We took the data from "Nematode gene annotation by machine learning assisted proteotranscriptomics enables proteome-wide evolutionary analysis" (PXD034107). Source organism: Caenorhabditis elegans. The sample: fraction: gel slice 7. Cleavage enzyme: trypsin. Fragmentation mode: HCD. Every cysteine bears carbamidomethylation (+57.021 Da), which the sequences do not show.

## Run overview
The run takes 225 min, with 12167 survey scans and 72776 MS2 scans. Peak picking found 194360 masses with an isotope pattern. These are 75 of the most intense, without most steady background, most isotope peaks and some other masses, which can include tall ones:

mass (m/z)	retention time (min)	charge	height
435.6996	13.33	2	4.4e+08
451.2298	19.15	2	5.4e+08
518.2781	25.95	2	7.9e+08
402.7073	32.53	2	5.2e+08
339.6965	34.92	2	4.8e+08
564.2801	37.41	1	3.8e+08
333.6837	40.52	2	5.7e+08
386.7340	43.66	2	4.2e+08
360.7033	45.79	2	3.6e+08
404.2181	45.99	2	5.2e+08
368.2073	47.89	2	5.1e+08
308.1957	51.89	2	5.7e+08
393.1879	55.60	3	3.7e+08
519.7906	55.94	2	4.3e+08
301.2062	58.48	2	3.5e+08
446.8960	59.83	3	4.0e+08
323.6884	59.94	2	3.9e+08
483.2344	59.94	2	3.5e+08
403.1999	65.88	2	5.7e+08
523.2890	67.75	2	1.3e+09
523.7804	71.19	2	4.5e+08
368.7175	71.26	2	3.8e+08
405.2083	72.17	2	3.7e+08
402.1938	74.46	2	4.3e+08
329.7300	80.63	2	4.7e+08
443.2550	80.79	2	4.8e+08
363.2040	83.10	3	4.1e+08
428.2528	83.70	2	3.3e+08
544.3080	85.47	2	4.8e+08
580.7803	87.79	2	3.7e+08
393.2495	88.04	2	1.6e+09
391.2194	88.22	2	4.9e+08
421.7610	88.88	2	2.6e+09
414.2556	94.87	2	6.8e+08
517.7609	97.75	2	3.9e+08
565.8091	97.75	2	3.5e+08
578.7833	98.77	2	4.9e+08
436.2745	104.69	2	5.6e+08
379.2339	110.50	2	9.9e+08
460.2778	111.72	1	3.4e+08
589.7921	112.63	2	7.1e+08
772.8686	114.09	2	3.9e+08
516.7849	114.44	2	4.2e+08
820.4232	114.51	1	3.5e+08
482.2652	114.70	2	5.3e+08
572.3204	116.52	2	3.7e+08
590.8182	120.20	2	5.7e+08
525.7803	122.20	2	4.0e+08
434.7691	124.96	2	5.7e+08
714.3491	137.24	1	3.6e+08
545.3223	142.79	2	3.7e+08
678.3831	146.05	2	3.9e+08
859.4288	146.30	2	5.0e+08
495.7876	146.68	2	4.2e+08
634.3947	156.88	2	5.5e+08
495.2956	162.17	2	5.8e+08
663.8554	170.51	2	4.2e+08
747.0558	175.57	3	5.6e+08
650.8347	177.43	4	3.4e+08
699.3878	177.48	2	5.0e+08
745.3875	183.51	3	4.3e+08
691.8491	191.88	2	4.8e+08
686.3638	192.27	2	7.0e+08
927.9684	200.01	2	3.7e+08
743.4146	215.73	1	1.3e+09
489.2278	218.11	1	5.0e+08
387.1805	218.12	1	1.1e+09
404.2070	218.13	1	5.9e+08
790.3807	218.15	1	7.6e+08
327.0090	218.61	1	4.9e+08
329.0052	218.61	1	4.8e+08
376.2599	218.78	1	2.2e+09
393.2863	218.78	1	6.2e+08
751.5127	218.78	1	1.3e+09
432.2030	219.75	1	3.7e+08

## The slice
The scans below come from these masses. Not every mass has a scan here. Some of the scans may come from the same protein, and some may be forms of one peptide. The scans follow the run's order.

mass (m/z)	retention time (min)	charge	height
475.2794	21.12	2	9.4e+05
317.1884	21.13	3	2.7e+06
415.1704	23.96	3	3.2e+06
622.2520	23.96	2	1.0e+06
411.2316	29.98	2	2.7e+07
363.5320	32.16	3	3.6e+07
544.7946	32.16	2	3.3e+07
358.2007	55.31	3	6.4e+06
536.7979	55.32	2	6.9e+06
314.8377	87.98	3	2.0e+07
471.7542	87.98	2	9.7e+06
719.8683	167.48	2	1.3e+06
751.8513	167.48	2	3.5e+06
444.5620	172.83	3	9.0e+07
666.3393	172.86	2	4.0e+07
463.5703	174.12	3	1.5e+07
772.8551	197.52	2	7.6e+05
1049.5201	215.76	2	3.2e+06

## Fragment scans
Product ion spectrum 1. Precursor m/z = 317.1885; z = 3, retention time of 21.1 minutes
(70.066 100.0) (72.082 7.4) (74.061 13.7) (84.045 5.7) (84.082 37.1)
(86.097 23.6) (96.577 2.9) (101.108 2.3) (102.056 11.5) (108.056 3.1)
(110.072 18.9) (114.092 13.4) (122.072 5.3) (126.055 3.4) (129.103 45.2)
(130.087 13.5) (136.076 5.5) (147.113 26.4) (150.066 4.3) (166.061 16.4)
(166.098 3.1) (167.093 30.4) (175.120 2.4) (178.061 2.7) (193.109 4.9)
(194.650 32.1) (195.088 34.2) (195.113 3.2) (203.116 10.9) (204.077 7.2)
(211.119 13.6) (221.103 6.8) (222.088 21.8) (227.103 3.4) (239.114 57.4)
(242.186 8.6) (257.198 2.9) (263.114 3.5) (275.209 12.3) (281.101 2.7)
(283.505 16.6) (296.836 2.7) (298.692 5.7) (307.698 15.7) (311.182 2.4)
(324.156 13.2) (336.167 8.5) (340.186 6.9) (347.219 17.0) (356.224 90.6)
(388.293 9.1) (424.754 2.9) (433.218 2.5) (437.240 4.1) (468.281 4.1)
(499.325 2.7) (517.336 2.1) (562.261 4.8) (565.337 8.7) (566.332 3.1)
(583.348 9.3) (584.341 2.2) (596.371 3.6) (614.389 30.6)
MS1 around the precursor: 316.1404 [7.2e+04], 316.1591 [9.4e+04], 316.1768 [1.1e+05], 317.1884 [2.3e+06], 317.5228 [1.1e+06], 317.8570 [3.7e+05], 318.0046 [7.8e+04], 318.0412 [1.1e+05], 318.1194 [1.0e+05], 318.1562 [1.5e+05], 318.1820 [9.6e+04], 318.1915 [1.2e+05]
Top hit: THPPELKK (near certain)
From: Probable small nuclear ribonucleoprotein G (snr-7, Q9N4G9, Caenorhabditis elegans)
Ion assignments: 147.113 is y1, 74.061 is y1²⁺, 275.209 is y2, 388.293 is y3, 194.650 is y3²⁺, 517.336 is y4, 614.389 is y5, 307.698 is y5²⁺, 356.224 is y6²⁺, 424.754 is y7²⁺, 283.505 is y7³⁺, 239.114 is b2, 336.167 is b3, 433.218 is b4, 562.261 is b5, 129.103 is y1-H2O, 130.087 is y1-NH3, 257.198 is y2-H2O, 499.325 is y4-H2O, 298.692 is y5-H2O²⁺, 347.219 is y6-H2O²⁺, 221.103 is b2-H2O, 211.119 is a2, 311.182 is precursor-H2O³⁺, 195.113 is int PP, 227.103 is int PE, 242.186 is int LK, 324.156 is int PPE, 340.186 is int PEL, 437.240 is int PPEL, 468.281 is int PELK, 565.337 is int PPELK, 70.066 is Imm-P, 84.045 is Imm-E-H2O, 84.082 is Imm-K-NH3, 86.097 is Imm-L/I, 101.108 is Imm-K, 102.056 is Imm-E, 110.072 is Imm-H

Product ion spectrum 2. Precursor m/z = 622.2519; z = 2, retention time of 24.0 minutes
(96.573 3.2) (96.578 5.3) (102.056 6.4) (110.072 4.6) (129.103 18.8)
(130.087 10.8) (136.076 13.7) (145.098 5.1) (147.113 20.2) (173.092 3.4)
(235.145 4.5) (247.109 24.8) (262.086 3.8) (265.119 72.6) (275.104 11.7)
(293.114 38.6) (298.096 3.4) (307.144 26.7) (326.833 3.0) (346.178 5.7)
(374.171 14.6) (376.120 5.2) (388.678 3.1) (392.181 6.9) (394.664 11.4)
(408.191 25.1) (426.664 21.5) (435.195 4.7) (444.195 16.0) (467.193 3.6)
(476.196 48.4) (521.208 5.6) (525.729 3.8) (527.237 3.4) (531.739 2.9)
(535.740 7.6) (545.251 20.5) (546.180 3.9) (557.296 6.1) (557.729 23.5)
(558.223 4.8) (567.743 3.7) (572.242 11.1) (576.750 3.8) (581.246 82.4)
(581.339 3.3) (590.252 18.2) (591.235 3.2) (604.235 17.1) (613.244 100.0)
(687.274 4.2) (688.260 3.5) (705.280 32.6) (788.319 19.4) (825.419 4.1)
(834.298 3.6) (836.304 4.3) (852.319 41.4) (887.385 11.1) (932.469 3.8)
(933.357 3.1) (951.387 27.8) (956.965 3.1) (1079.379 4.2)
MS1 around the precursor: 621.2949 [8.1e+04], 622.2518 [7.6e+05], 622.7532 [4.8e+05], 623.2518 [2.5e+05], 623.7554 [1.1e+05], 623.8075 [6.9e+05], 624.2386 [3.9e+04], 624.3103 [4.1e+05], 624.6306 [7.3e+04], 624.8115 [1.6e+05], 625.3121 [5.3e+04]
Top hit: EYVM(ox)CHTCK (near certain)
From: Eukaryotic translation initiation factor 2 subunit 2 (eif-2beta, Q21230, Caenorhabditis elegans)
Ion assignments: 147.113 is y1, 307.144 is y2, 408.191 is y3, 545.251 is y4, 705.280 is y5, 852.319 is y6, 426.664 is y6²⁺, 951.387 is y7, 476.196 is y7²⁺, 557.729 is y8²⁺, 293.114 is b2, 392.181 is b3, 836.304 is b6, 129.103 is y1-H2O, 130.087 is y1-NH3, 527.237 is y4-H2O, 687.274 is y5-H2O, 688.260 is y5-NH3, 788.319 is y6-CH4SO, 394.664 is y6-CH4SO²⁺, 887.385 is y7-CH4SO, 444.195 is y7-CH4SO²⁺, 467.193 is y7-H2O²⁺, 525.729 is y8-CH4SO²⁺, 275.104 is b2-H2O, 374.171 is b3-H2O, 521.208 is b4-H2O, 1079.379 is b8-H2O, 102.056 is a1, 265.119 is a2, 590.252 is precursor-CH4SO²⁺, 613.244 is precursor-H2O²⁺, 262.086 is int TC, 298.096 is int CH, 546.180 is int M(ox)CHT, 110.072 is Imm-H, 136.076 is Imm-Y

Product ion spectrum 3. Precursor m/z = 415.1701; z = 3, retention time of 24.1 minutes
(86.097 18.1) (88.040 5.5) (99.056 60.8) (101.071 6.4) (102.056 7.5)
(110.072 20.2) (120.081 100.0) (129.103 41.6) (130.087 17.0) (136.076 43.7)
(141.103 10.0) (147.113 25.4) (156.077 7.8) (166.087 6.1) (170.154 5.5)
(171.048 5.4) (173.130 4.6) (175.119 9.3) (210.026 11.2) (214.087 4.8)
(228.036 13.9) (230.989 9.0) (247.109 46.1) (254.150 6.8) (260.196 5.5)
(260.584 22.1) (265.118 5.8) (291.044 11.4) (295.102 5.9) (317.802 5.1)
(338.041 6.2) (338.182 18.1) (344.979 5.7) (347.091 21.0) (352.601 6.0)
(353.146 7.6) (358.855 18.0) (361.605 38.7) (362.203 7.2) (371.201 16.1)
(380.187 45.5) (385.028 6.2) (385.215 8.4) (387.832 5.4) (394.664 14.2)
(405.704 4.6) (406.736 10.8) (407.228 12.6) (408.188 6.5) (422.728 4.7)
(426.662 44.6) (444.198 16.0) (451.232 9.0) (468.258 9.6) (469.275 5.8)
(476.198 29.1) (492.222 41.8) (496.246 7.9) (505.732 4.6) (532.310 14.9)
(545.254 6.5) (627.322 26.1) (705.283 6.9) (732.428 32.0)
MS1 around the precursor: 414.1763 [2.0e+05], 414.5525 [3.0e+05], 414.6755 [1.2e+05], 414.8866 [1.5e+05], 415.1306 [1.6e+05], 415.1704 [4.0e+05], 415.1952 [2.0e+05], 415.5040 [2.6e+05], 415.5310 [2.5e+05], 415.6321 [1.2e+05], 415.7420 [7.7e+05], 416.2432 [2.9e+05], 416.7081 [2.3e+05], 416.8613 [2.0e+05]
Same neutral mass as scan 2, at another charge and at about the same time. Shared peaks include that scan's y1, y3, y4, y5, y6²⁺ and y7²⁺.
Top hit: EYVM(ox)CHTCK (near certain)
From: Eukaryotic translation initiation factor 2 subunit 2 (eif-2beta, Q21230, Caenorhabditis elegans)
Ion assignments: 147.113 is y1, 408.188 is y3, 545.254 is y4, 705.283 is y5, 353.146 is y5²⁺, 426.662 is y6²⁺, 476.198 is y7²⁺, 317.802 is y7³⁺, 129.103 is y1-H2O, 130.087 is y1-NH3, 394.664 is y6-CH4SO²⁺, 444.198 is y7-CH4SO²⁺, 102.056 is a1, 265.118 is a2, 110.072 is Imm-H, 136.076 is Imm-Y

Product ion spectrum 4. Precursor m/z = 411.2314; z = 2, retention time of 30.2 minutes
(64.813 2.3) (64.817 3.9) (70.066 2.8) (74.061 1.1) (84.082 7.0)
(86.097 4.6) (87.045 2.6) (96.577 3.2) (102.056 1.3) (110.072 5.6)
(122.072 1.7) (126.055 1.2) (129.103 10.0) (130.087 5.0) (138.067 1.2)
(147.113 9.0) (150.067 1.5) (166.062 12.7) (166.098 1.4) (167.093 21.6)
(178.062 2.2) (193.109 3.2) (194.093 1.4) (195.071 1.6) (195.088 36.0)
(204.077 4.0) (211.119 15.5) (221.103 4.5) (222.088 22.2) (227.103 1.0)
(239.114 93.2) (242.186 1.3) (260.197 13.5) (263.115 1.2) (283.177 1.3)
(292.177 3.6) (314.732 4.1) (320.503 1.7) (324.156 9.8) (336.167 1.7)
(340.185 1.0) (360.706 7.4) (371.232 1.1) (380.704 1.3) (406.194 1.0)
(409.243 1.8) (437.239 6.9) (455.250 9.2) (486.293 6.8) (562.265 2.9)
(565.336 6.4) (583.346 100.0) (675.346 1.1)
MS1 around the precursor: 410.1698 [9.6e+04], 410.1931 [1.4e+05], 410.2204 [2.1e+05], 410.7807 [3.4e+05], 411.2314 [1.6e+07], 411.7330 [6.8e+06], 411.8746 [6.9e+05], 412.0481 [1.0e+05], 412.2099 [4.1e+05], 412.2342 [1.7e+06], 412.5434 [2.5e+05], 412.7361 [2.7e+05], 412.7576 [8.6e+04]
Compared with scan 1, the neutral mass is about 128.10 Da lighter. The peaks in common include that scan's b2, b3, b5 and y1. Shifted by that mass, divided by the ion's charge: scan 1's y3 to 260.197 (y2 here), y5 to 486.293 (y4 here), y6²⁺ to 292.177 (y5²⁺ here), y7²⁺ to 360.706 (y6²⁺ here).
Top hit: THPPELK (very likely)
From: Probable small nuclear ribonucleoprotein G (snr-7, Q9N4G9, Caenorhabditis elegans)
Ion assignments: 147.113 is y1, 260.197 is y2, 486.293 is y4, 583.346 is y5, 292.177 is y5²⁺, 360.706 is y6²⁺, 239.114 is b2, 336.167 is b3, 562.265 is b5, 675.346 is b6, 129.103 is y1-H2O, 130.087 is y1-NH3, 242.186 is y2-H2O, 371.232 is y3-H2O, 565.336 is y5-H2O, 221.103 is b2-H2O, 74.061 is a1, 211.119 is a2, 227.103 is int PE, 324.156 is int PPE, 340.185 is int PEL, 437.239 is int PPEL, 70.066 is Imm-P, 84.082 is Imm-K-NH3, 86.097 is Imm-L/I, 102.056 is Imm-E, 110.072 is Imm-H

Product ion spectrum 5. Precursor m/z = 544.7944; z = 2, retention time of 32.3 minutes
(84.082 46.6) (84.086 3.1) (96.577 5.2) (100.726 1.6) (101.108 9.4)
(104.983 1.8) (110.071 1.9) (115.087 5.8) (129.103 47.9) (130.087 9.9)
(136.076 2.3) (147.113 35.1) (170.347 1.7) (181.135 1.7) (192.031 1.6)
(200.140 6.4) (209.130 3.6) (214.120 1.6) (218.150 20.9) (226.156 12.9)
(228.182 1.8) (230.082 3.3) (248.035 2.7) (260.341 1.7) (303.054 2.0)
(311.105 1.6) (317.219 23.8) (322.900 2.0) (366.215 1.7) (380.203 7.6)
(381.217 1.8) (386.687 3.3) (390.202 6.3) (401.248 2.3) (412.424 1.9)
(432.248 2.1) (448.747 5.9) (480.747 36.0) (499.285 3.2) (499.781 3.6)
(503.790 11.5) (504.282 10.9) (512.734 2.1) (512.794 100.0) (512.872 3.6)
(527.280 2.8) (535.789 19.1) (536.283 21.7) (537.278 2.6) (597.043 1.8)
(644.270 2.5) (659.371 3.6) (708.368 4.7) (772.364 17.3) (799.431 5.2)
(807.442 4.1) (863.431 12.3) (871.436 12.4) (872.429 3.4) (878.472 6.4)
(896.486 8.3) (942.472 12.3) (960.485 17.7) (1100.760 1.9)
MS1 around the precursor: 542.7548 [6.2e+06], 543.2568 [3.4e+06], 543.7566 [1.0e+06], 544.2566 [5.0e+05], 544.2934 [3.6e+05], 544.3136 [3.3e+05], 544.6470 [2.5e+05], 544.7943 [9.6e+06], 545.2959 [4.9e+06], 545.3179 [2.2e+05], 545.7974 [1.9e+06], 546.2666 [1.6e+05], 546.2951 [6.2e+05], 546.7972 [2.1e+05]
Top hit: KPGM(ox)GVADVAK (near certain)
From: HMG box domain-containing protein (hmg-1.1, G5EFV4, Caenorhabditis elegans)
Ion assignments: 147.113 is y1, 218.150 is y2, 317.219 is y3, 432.248 is y4, 659.371 is y7, 863.431 is y9, 960.485 is y10, 480.747 is y10²⁺, 226.156 is b2, 772.364 is b8, 386.687 is b8²⁺, 871.436 is b9, 942.472 is b10, 129.103 is y1-H2O, 130.087 is y1-NH3, 200.140 is y2-H2O, 799.431 is y9-CH4SO, 896.486 is y10-CH4SO, 448.747 is y10-CH4SO²⁺, 209.130 is b2-NH3, 366.215 is b4-CH4SO, 708.368 is b8-CH4SO, 807.442 is b9-CH4SO, 878.472 is b10-CH4SO, 101.108 is a1, 512.794 is precursor-CH4SO²⁺, 535.789 is precursor-H2O²⁺, 536.283 is precursor-NH3²⁺, 84.082 is Imm-K-NH3

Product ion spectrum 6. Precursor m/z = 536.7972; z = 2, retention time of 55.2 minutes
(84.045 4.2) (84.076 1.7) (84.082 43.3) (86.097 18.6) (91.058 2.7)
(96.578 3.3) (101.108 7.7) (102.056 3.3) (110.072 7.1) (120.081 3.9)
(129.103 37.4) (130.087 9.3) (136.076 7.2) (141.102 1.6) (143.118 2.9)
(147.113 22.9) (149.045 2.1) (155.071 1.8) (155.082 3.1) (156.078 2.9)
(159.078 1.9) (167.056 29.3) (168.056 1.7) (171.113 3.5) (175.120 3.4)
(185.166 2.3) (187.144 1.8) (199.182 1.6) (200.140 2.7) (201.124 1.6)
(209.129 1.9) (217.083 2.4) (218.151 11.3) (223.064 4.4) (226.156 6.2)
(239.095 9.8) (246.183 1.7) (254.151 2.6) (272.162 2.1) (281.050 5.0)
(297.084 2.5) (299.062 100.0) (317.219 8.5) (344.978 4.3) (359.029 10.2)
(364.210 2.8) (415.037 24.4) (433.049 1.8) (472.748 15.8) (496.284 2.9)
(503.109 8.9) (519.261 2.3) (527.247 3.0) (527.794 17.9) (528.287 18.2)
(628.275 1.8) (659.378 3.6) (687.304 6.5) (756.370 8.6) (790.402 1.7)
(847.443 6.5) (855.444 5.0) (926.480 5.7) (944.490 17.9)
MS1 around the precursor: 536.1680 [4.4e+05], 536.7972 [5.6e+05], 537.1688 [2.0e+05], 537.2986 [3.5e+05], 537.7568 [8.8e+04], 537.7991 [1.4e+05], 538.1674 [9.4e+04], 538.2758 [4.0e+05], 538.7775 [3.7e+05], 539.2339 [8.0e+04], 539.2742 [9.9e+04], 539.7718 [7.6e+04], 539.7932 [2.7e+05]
Compared with scan 5, the neutral mass is about 15.99 Da lighter. Recurring here: scan 5's b2, y1, y2, y3 and y7. Shifted by that mass: that scan's b8 to 756.370, b9 to 855.444, b10 to 926.480, y9 to 847.443, y10 to 944.490.
Top hit: KPGMGVADVAK (near certain)
From: HMG box domain-containing protein (hmg-1.1, G5EFV4, Caenorhabditis elegans)
Ion assignments: 147.113 is y1, 218.151 is y2, 317.219 is y3, 659.378 is y7, 847.443 is y9, 944.490 is y10, 472.748 is y10²⁺, 226.156 is b2, 756.370 is b8, 855.444 is b9, 926.480 is b10, 129.103 is y1-H2O, 130.087 is y1-NH3, 200.140 is y2-H2O, 201.124 is y2-NH3, 209.129 is b2-NH3, 101.108 is a1, 527.794 is precursor-H2O²⁺, 528.287 is precursor-NH3²⁺, 84.082 is Imm-K-NH3

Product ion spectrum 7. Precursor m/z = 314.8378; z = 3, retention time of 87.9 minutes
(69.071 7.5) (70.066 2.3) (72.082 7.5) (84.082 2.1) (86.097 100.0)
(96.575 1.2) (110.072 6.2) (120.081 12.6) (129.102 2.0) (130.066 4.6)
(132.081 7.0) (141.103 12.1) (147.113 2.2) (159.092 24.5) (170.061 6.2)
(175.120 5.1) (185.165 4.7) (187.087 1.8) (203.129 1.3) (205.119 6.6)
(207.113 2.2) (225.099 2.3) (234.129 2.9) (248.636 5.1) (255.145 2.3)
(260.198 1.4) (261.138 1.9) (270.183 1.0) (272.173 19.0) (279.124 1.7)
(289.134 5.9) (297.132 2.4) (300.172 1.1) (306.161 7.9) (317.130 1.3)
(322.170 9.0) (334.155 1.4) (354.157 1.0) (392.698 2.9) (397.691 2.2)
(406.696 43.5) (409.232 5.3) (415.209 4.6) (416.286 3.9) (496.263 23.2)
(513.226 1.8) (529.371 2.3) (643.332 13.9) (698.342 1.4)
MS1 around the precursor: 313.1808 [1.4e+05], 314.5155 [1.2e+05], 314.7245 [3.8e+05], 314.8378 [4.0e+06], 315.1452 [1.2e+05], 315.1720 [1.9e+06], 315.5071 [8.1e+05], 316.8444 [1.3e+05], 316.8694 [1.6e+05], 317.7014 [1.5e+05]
Top hit: LWFSHPR (near certain)
From: Small ribosomal subunit protein uS14 (rps-29, P90983, Caenorhabditis elegans)
Ion assignments: 175.120 is y1, 272.173 is y2, 409.232 is y3, 205.119 is y3²⁺, 496.263 is y4, 248.636 is y4²⁺, 643.332 is y5, 322.170 is y5²⁺, 415.209 is y6²⁺, 300.172 is b2, 255.145 is y2-NH3, 406.696 is y6-NH3²⁺, 225.099 is int SH, 306.161 is int WF-CO, 334.155 is int WF, 70.066 is Imm-P, 86.097 is Imm-L/I, 110.072 is Imm-H, 120.081 is Imm-F, 159.092 is Imm-W

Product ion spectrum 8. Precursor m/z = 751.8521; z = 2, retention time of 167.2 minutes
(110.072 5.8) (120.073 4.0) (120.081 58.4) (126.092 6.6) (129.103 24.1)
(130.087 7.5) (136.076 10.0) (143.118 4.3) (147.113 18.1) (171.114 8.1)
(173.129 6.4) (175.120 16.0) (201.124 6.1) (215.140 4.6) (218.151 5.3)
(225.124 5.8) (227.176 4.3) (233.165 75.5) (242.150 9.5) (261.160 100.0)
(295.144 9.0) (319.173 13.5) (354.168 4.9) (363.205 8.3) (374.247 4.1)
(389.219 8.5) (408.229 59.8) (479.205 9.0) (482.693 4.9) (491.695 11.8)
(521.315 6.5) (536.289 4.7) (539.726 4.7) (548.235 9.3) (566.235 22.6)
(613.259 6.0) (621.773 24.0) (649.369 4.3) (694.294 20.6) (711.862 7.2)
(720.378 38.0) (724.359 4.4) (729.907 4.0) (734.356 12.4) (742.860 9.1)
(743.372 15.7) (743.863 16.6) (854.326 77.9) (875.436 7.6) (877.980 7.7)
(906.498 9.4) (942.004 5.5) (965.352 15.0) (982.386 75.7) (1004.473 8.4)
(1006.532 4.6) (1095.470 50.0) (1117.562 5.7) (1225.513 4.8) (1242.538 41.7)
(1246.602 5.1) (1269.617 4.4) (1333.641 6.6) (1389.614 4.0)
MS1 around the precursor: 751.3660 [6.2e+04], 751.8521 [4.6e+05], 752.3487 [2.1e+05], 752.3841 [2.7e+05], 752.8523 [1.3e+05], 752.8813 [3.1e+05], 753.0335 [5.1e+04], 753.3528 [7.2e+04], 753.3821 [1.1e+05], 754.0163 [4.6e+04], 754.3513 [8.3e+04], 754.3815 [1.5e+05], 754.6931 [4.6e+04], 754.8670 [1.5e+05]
Top hit: LFFLQCTNCGSR (near certain)
From: Eukaryotic translation initiation factor 2 subunit 2 (eif-2beta, Q21230, Caenorhabditis elegans)
Ion assignments: 175.120 is y1, 319.173 is y3, 479.205 is y4, 694.294 is y6, 854.326 is y7, 982.386 is y8, 491.695 is y8²⁺, 1095.470 is y9, 548.235 is y9²⁺, 1242.538 is y10, 621.773 is y10²⁺, 1389.614 is y11, 261.160 is b2, 408.229 is b3, 521.315 is b4, 649.369 is b5, 965.352 is y8-NH3, 482.693 is y8-H2O²⁺, 539.726 is y9-NH3²⁺, 1225.513 is y10-NH3, 613.259 is y10-NH3²⁺, 233.165 is a2, 242.150 is int LQ, 295.144 is int FF, 389.219 is int FLQ, 536.289 is int FFLQ, 120.081 is Imm-F

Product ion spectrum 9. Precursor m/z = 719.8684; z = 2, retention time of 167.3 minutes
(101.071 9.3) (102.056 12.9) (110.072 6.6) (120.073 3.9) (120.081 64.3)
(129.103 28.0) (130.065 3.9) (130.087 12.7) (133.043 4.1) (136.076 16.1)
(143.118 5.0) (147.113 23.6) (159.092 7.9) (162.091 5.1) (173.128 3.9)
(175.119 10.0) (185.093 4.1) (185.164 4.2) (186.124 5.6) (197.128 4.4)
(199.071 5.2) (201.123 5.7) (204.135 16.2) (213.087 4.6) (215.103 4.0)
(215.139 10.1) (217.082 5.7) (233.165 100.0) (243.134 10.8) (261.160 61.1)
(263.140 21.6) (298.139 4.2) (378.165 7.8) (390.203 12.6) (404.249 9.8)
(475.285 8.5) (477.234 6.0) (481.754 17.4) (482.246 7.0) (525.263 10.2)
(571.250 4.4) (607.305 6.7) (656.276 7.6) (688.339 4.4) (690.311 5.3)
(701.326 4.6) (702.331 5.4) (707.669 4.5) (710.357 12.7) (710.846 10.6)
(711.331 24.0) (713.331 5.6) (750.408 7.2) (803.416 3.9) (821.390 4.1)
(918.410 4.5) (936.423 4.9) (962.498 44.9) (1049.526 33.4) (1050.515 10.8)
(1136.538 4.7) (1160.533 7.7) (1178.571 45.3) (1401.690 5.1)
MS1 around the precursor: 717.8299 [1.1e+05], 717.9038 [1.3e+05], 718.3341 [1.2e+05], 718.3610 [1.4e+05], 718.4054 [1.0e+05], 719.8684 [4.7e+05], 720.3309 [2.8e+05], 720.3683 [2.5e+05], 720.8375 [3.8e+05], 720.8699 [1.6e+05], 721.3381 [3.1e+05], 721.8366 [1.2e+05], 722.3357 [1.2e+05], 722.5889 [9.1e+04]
Top hit: FLESPDFQASIGK (near certain)
From: Serine/threonine-protein phosphatase 2A regulatory subunit pptr-1 (pptr-1, O18178, Caenorhabditis elegans)
Ion assignments: 147.113 is y1, 204.135 is y2, 404.249 is y4, 475.285 is y5, 750.408 is y7, 962.498 is y9, 481.754 is y9²⁺, 1049.526 is y10, 525.263 is y10²⁺, 1178.571 is y11, 261.160 is b2, 390.203 is b3, 477.234 is b4, 129.103 is y1-H2O, 130.087 is y1-NH3, 186.124 is y2-H2O, 233.165 is a2, 710.846 is precursor-H2O²⁺, 173.128 is int SI-CO, 185.093 is int SP, 199.071 is int ES-H2O, 201.123 is int SI, 213.087 is int PD, 215.139 is int LE-CO, 217.082 is int ES, 243.134 is int LE, 101.071 is Imm-Q, 102.056 is Imm-E, 120.081 is Imm-F

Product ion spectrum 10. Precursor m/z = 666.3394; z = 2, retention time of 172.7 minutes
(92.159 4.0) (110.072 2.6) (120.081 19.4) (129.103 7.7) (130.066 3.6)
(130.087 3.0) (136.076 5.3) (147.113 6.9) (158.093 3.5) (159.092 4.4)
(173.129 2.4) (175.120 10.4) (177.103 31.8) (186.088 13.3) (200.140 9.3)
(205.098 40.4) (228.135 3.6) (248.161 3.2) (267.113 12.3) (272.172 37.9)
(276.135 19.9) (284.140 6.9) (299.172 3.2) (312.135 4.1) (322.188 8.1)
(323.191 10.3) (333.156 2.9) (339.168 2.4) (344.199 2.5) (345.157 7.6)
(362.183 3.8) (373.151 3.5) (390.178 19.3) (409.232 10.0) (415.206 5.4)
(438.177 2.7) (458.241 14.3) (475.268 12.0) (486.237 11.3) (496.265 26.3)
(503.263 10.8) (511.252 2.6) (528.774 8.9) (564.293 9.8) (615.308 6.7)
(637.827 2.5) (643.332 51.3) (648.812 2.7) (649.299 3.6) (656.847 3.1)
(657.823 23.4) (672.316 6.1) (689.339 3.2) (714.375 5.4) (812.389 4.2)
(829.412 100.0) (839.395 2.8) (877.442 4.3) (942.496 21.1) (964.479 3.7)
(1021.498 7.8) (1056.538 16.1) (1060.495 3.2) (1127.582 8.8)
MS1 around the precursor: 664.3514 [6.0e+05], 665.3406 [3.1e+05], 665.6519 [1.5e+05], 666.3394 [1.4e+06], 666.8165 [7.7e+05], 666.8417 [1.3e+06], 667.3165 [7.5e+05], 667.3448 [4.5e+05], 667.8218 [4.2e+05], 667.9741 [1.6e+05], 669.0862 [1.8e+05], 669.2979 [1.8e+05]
Compared with scan 7, this peptide measures about 389.17 Da heavier. Shared peaks include scan 7's y1, y2, y3, y4, y5 and y6²⁺. Shifted by that mass: scan 7's b2 to 689.339 (b5 here).
Top hit: FQNLWFSHPR (near certain)
From: Small ribosomal subunit protein uS14 (rps-29, P90983, Caenorhabditis elegans)
Ion assignments: 175.120 is y1, 272.172 is y2, 409.232 is y3, 496.265 is y4, 643.332 is y5, 829.412 is y6, 415.206 is y6²⁺, 942.496 is y7, 1056.538 is y8, 528.774 is y8²⁺, 276.135 is b2, 390.178 is b3, 503.263 is b4, 689.339 is b5, 1060.495 is b8, 158.093 is y1-NH3, 812.389 is y6-NH3, 373.151 is b3-NH3, 486.237 is b4-NH3, 672.316 is b5-NH3, 362.183 is a3, 475.268 is a4, 657.823 is precursor-NH3²⁺, 200.140 is int NL-CO, 228.135 is int NL, 110.072 is Imm-H, 120.081 is Imm-F, 159.092 is Imm-W

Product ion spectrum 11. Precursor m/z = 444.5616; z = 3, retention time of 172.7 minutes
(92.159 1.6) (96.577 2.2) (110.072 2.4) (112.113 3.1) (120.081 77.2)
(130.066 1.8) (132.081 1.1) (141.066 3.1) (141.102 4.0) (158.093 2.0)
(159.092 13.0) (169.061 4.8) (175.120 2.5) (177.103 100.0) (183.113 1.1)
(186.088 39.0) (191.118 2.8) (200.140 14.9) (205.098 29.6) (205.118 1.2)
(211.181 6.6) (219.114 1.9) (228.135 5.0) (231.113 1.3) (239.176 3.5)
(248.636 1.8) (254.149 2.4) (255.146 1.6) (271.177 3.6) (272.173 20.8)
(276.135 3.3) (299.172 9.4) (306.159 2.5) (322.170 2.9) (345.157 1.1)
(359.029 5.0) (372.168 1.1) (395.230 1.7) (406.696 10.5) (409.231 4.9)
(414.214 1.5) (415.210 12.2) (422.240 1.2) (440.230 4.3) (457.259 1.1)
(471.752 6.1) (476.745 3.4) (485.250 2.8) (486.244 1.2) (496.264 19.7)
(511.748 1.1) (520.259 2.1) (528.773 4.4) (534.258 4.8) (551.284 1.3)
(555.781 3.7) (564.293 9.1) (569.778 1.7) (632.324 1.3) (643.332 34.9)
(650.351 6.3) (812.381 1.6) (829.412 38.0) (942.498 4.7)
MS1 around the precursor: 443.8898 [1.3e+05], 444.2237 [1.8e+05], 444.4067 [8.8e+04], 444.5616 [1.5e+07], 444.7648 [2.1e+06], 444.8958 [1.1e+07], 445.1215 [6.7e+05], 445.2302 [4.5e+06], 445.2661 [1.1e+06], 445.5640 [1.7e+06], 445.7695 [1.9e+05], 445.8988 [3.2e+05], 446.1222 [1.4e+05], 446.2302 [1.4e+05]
Same neutral mass as scan 10, at another charge and at about the same time. The peaks in common include scan 10's y2, y3, y4, y5, y6, y6²⁺, y7 and y8²⁺.
Top hit: FQNLWFSHPR (near certain)
From: Small ribosomal subunit protein uS14 (rps-29, P90983, Caenorhabditis elegans)
Ion assignments: 175.120 is y1, 272.173 is y2, 409.231 is y3, 205.118 is y3²⁺, 496.264 is y4, 248.636 is y4²⁺, 643.332 is y5, 322.170 is y5²⁺, 829.412 is y6, 415.210 is y6²⁺, 942.498 is y7, 471.752 is y7²⁺, 528.773 is y8²⁺, 276.135 is b2, 158.093 is y1-NH3, 255.146 is y2-NH3, 812.381 is y6-NH3, 406.696 is y6-NH3²⁺, 520.259 is y8-NH3²⁺, 372.168 is b3-H2O, 485.250 is b4-H2O, 200.140 is int NL-CO, 228.135 is int NL, 414.214 is int NLW, 110.072 is Imm-H, 120.081 is Imm-F, 159.092 is Imm-W

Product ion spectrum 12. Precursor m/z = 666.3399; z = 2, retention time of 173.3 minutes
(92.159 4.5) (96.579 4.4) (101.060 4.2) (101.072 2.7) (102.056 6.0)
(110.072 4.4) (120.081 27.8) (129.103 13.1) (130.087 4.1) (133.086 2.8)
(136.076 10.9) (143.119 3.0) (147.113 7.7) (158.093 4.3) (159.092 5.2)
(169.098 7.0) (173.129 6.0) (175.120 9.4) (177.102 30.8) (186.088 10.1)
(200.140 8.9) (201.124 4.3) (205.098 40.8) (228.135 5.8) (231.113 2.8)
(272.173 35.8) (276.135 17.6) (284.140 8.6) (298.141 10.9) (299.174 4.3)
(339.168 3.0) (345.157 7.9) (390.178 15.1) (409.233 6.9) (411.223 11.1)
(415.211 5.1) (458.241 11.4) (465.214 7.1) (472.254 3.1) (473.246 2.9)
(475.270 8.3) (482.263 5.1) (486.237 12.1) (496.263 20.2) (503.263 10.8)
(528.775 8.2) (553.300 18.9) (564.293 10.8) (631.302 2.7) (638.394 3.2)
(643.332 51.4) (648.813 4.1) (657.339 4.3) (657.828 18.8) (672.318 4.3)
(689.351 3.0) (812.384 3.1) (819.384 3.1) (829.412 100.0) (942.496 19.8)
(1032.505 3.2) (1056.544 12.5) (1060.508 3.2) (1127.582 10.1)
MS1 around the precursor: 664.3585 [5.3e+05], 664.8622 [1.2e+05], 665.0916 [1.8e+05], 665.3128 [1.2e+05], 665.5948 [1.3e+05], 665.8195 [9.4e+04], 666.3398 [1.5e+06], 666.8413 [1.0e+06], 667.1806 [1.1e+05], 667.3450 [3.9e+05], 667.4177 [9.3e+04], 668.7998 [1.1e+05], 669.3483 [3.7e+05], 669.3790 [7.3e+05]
Same precursor as scan 10. The peaks in common include that scan's y3, y4, y5, y6, y6²⁺, y7, y8 and y8²⁺.
Top hit: FQNLWFSHPR (near certain)
From: Small ribosomal subunit protein uS14 (rps-29, P90983, Caenorhabditis elegans)
Ion assignments: 175.120 is y1, 272.173 is y2, 409.233 is y3, 496.263 is y4, 643.332 is y5, 829.412 is y6, 415.211 is y6²⁺, 942.496 is y7, 1056.544 is y8, 528.775 is y8²⁺, 276.135 is b2, 390.178 is b3, 503.263 is b4, 689.351 is b5, 1060.508 is b8, 158.093 is y1-NH3, 812.384 is y6-NH3, 486.237 is b4-NH3, 672.318 is b5-NH3, 819.384 is b6-NH3, 475.270 is a4, 1032.505 is a8, 657.339 is precursor-H2O²⁺, 657.828 is precursor-NH3²⁺, 200.140 is int NL-CO, 228.135 is int NL, 101.072 is Imm-Q, 110.072 is Imm-H, 120.081 is Imm-F, 159.092 is Imm-W

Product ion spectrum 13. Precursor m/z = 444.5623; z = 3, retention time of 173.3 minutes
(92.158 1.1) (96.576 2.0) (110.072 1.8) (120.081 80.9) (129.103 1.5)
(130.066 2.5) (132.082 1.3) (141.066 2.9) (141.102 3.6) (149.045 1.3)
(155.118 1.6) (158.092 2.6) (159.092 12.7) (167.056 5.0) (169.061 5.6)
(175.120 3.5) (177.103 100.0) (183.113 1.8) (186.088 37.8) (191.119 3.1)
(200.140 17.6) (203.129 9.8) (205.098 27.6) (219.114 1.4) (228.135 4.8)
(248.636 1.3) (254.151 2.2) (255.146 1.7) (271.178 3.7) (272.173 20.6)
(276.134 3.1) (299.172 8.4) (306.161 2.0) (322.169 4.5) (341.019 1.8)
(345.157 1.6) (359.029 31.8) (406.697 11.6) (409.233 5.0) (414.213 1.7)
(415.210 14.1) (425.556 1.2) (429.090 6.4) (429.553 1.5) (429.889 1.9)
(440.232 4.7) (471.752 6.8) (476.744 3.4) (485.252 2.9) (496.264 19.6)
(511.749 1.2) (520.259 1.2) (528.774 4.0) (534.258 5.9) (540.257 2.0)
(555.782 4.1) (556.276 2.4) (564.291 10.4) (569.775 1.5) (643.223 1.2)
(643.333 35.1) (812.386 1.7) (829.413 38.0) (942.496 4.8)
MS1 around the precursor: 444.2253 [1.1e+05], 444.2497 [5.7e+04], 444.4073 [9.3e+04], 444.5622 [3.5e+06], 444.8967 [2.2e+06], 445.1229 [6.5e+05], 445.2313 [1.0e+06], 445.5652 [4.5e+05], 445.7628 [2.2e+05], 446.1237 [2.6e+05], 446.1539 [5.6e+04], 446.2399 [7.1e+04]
The same neutral mass as scan 12, in a different charge state and at about the same time. Recurring here: scan 12's y2, y3, y4, y5, y6, y6²⁺, y7 and y8²⁺.
Top hit: FQNLWFSHPR (near certain)
From: Small ribosomal subunit protein uS14 (rps-29, P90983, Caenorhabditis elegans)
Ion assignments: 175.120 is y1, 272.173 is y2, 409.233 is y3, 496.264 is y4, 248.636 is y4²⁺, 643.333 is y5, 322.169 is y5²⁺, 829.413 is y6, 415.210 is y6²⁺, 942.496 is y7, 471.752 is y7²⁺, 528.774 is y8²⁺, 276.134 is b2, 158.092 is y1-NH3, 255.146 is y2-NH3, 812.386 is y6-NH3, 406.697 is y6-NH3²⁺, 520.259 is y8-NH3²⁺, 485.252 is b4-H2O, 200.140 is int NL-CO, 228.135 is int NL, 414.213 is int NLW, 110.072 is Imm-H, 120.081 is Imm-F, 159.092 is Imm-W

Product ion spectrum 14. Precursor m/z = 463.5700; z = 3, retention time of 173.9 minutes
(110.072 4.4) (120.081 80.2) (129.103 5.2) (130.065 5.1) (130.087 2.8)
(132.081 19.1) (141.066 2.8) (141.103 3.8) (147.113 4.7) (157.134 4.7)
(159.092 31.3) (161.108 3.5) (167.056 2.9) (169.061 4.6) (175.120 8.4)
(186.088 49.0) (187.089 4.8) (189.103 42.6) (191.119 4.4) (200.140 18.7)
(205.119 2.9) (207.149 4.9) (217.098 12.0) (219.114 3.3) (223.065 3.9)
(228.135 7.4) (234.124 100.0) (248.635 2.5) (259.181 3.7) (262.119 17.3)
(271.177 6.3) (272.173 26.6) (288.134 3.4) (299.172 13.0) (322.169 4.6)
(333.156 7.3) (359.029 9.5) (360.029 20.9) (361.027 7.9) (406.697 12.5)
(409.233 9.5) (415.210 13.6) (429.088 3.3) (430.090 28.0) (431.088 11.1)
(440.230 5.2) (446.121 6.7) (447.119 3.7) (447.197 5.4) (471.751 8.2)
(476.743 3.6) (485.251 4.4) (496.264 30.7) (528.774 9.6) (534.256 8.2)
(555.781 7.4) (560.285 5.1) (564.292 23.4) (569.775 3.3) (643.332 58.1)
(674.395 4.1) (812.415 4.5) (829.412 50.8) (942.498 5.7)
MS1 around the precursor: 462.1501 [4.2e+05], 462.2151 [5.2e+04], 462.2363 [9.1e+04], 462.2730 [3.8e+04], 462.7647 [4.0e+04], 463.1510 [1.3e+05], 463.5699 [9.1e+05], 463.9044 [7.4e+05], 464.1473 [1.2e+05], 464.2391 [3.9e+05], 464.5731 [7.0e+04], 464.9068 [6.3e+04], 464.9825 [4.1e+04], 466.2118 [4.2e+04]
Relative to scan 12, the neutral mass is about 57.02 Da heavier. Recurring here: that scan's y2, y3, y4, y5, y6, y6²⁺, y7 and y8²⁺. Moved by the same mass: that scan's b2 to 333.156 (b3 here), b3 to 447.197 (b4 here), b4 to 560.285 (b5 here).
Top hit: GFQNLWFSHPR (very likely)
From: Small ribosomal subunit protein uS14 (rps-29, P90983, Caenorhabditis elegans)
Ion assignments: 175.120 is y1, 272.173 is y2, 409.233 is y3, 205.119 is y3²⁺, 496.264 is y4, 248.635 is y4²⁺, 643.332 is y5, 322.169 is y5²⁺, 829.412 is y6, 415.210 is y6²⁺, 942.498 is y7, 471.751 is y7²⁺, 528.774 is y8²⁺, 333.156 is b3, 447.197 is b4, 560.285 is b5, 406.697 is y6-NH3²⁺, 187.089 is b2-H2O, 200.140 is int NL-CO, 228.135 is int NL, 110.072 is Imm-H, 120.081 is Imm-F, 159.092 is Imm-W

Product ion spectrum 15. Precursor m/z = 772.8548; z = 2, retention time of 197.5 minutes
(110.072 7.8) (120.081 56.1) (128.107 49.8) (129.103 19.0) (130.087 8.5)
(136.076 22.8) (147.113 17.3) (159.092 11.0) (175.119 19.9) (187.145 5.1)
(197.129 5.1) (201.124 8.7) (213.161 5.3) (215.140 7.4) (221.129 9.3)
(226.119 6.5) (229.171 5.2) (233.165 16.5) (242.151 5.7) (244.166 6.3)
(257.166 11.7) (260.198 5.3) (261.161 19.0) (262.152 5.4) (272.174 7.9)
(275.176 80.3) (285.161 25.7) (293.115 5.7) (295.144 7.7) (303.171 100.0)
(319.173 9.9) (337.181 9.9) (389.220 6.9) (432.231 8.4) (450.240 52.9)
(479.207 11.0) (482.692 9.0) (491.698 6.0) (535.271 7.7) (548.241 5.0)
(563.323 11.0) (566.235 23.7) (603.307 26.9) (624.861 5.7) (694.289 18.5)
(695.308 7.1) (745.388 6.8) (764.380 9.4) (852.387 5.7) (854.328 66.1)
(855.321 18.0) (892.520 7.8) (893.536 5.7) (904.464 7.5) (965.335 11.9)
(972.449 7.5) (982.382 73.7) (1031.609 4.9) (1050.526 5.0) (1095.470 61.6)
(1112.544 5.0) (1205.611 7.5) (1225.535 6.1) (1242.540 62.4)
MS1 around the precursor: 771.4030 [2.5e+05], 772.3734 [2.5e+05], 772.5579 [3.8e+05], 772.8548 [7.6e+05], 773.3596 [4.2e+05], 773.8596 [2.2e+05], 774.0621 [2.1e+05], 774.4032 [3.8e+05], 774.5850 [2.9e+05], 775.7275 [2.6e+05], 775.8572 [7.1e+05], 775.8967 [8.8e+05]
Compared with scan 8, the neutral mass is about 42.01 Da heavier. Shared peaks include that scan's y4, y6, y7, y8, y8²⁺, y9, y9²⁺ and y10. Shifted by that mass: scan 8's b2 to 303.171, b3 to 450.240, b4 to 563.323.
Top hit: (ac)-LFFLQCTNCGSR (likely)
From: Eukaryotic translation initiation factor 2 subunit 2 (eif-2beta, Q21230, Caenorhabditis elegans), if the peptide is right
Ion assignments: 175.119 is y1, 262.152 is y2, 319.173 is y3, 479.207 is y4, 694.289 is y6, 854.328 is y7, 982.382 is y8, 491.698 is y8²⁺, 1095.470 is y9, 548.241 is y9²⁺, 1242.540 is y10, 695.308 is y11²⁺, 303.171 is b2, 450.240 is b3, 563.323 is b4, 482.692 is y8-H2O²⁺, 285.161 is b2-H2O, 432.231 is b3-H2O, 128.107 is a1, 275.176 is a2, 233.165 is int FL-CO, 242.151 is int LQ, 261.161 is int FL, 295.144 is int FF, 389.220 is int FLQ, 120.081 is Imm-F

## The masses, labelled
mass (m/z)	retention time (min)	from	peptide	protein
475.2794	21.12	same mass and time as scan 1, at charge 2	THPPELKK	snr-7
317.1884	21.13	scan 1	THPPELKK	snr-7
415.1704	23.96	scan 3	EYVM(ox)CHTCK	eif-2beta
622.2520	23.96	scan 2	EYVM(ox)CHTCK	eif-2beta
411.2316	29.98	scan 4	THPPELK	snr-7
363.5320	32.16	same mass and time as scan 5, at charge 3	KPGM(ox)GVADVAK	hmg-1.1
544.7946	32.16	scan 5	KPGM(ox)GVADVAK	hmg-1.1
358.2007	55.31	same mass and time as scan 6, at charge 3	KPGMGVADVAK	hmg-1.1
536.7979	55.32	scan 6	KPGMGVADVAK	hmg-1.1
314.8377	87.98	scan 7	LWFSHPR	rps-29
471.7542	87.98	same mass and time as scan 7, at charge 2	LWFSHPR	rps-29
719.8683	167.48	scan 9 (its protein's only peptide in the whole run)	FLESPDFQASIGK	pptr-1 (rests on one peptide)
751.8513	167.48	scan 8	LFFLQCTNCGSR	eif-2beta
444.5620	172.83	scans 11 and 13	FQNLWFSHPR	rps-29
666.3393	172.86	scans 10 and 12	FQNLWFSHPR	rps-29
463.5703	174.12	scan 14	GFQNLWFSHPR	rps-29
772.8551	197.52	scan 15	(ac)-LFFLQCTNCGSR (uncertain)	eif-2beta, if the peptide is right
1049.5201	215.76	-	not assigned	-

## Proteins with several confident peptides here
- Scans 1 and 4: 2 peptides of Probable small nuclear ribonucleoprotein G (snr-7, Q9N4G9, Caenorhabditis elegans). These scans cover residues 4-11 of its 77 residues.
- Scans 2, 3 and 8: 2 peptides of Eukaryotic translation initiation factor 2 subunit 2 (eif-2beta, Q21230, Caenorhabditis elegans). These scans cover residues 189-197 and 209-220 of its 250 residues. Scan 15 may belong here too.
- Scans 7, 10, 11, 12, 13 and 14: 3 peptides of Small ribosomal subunit protein uS14 (rps-29, P90983, Caenorhabditis elegans). These scans cover residues 2-12 of its 56 residues.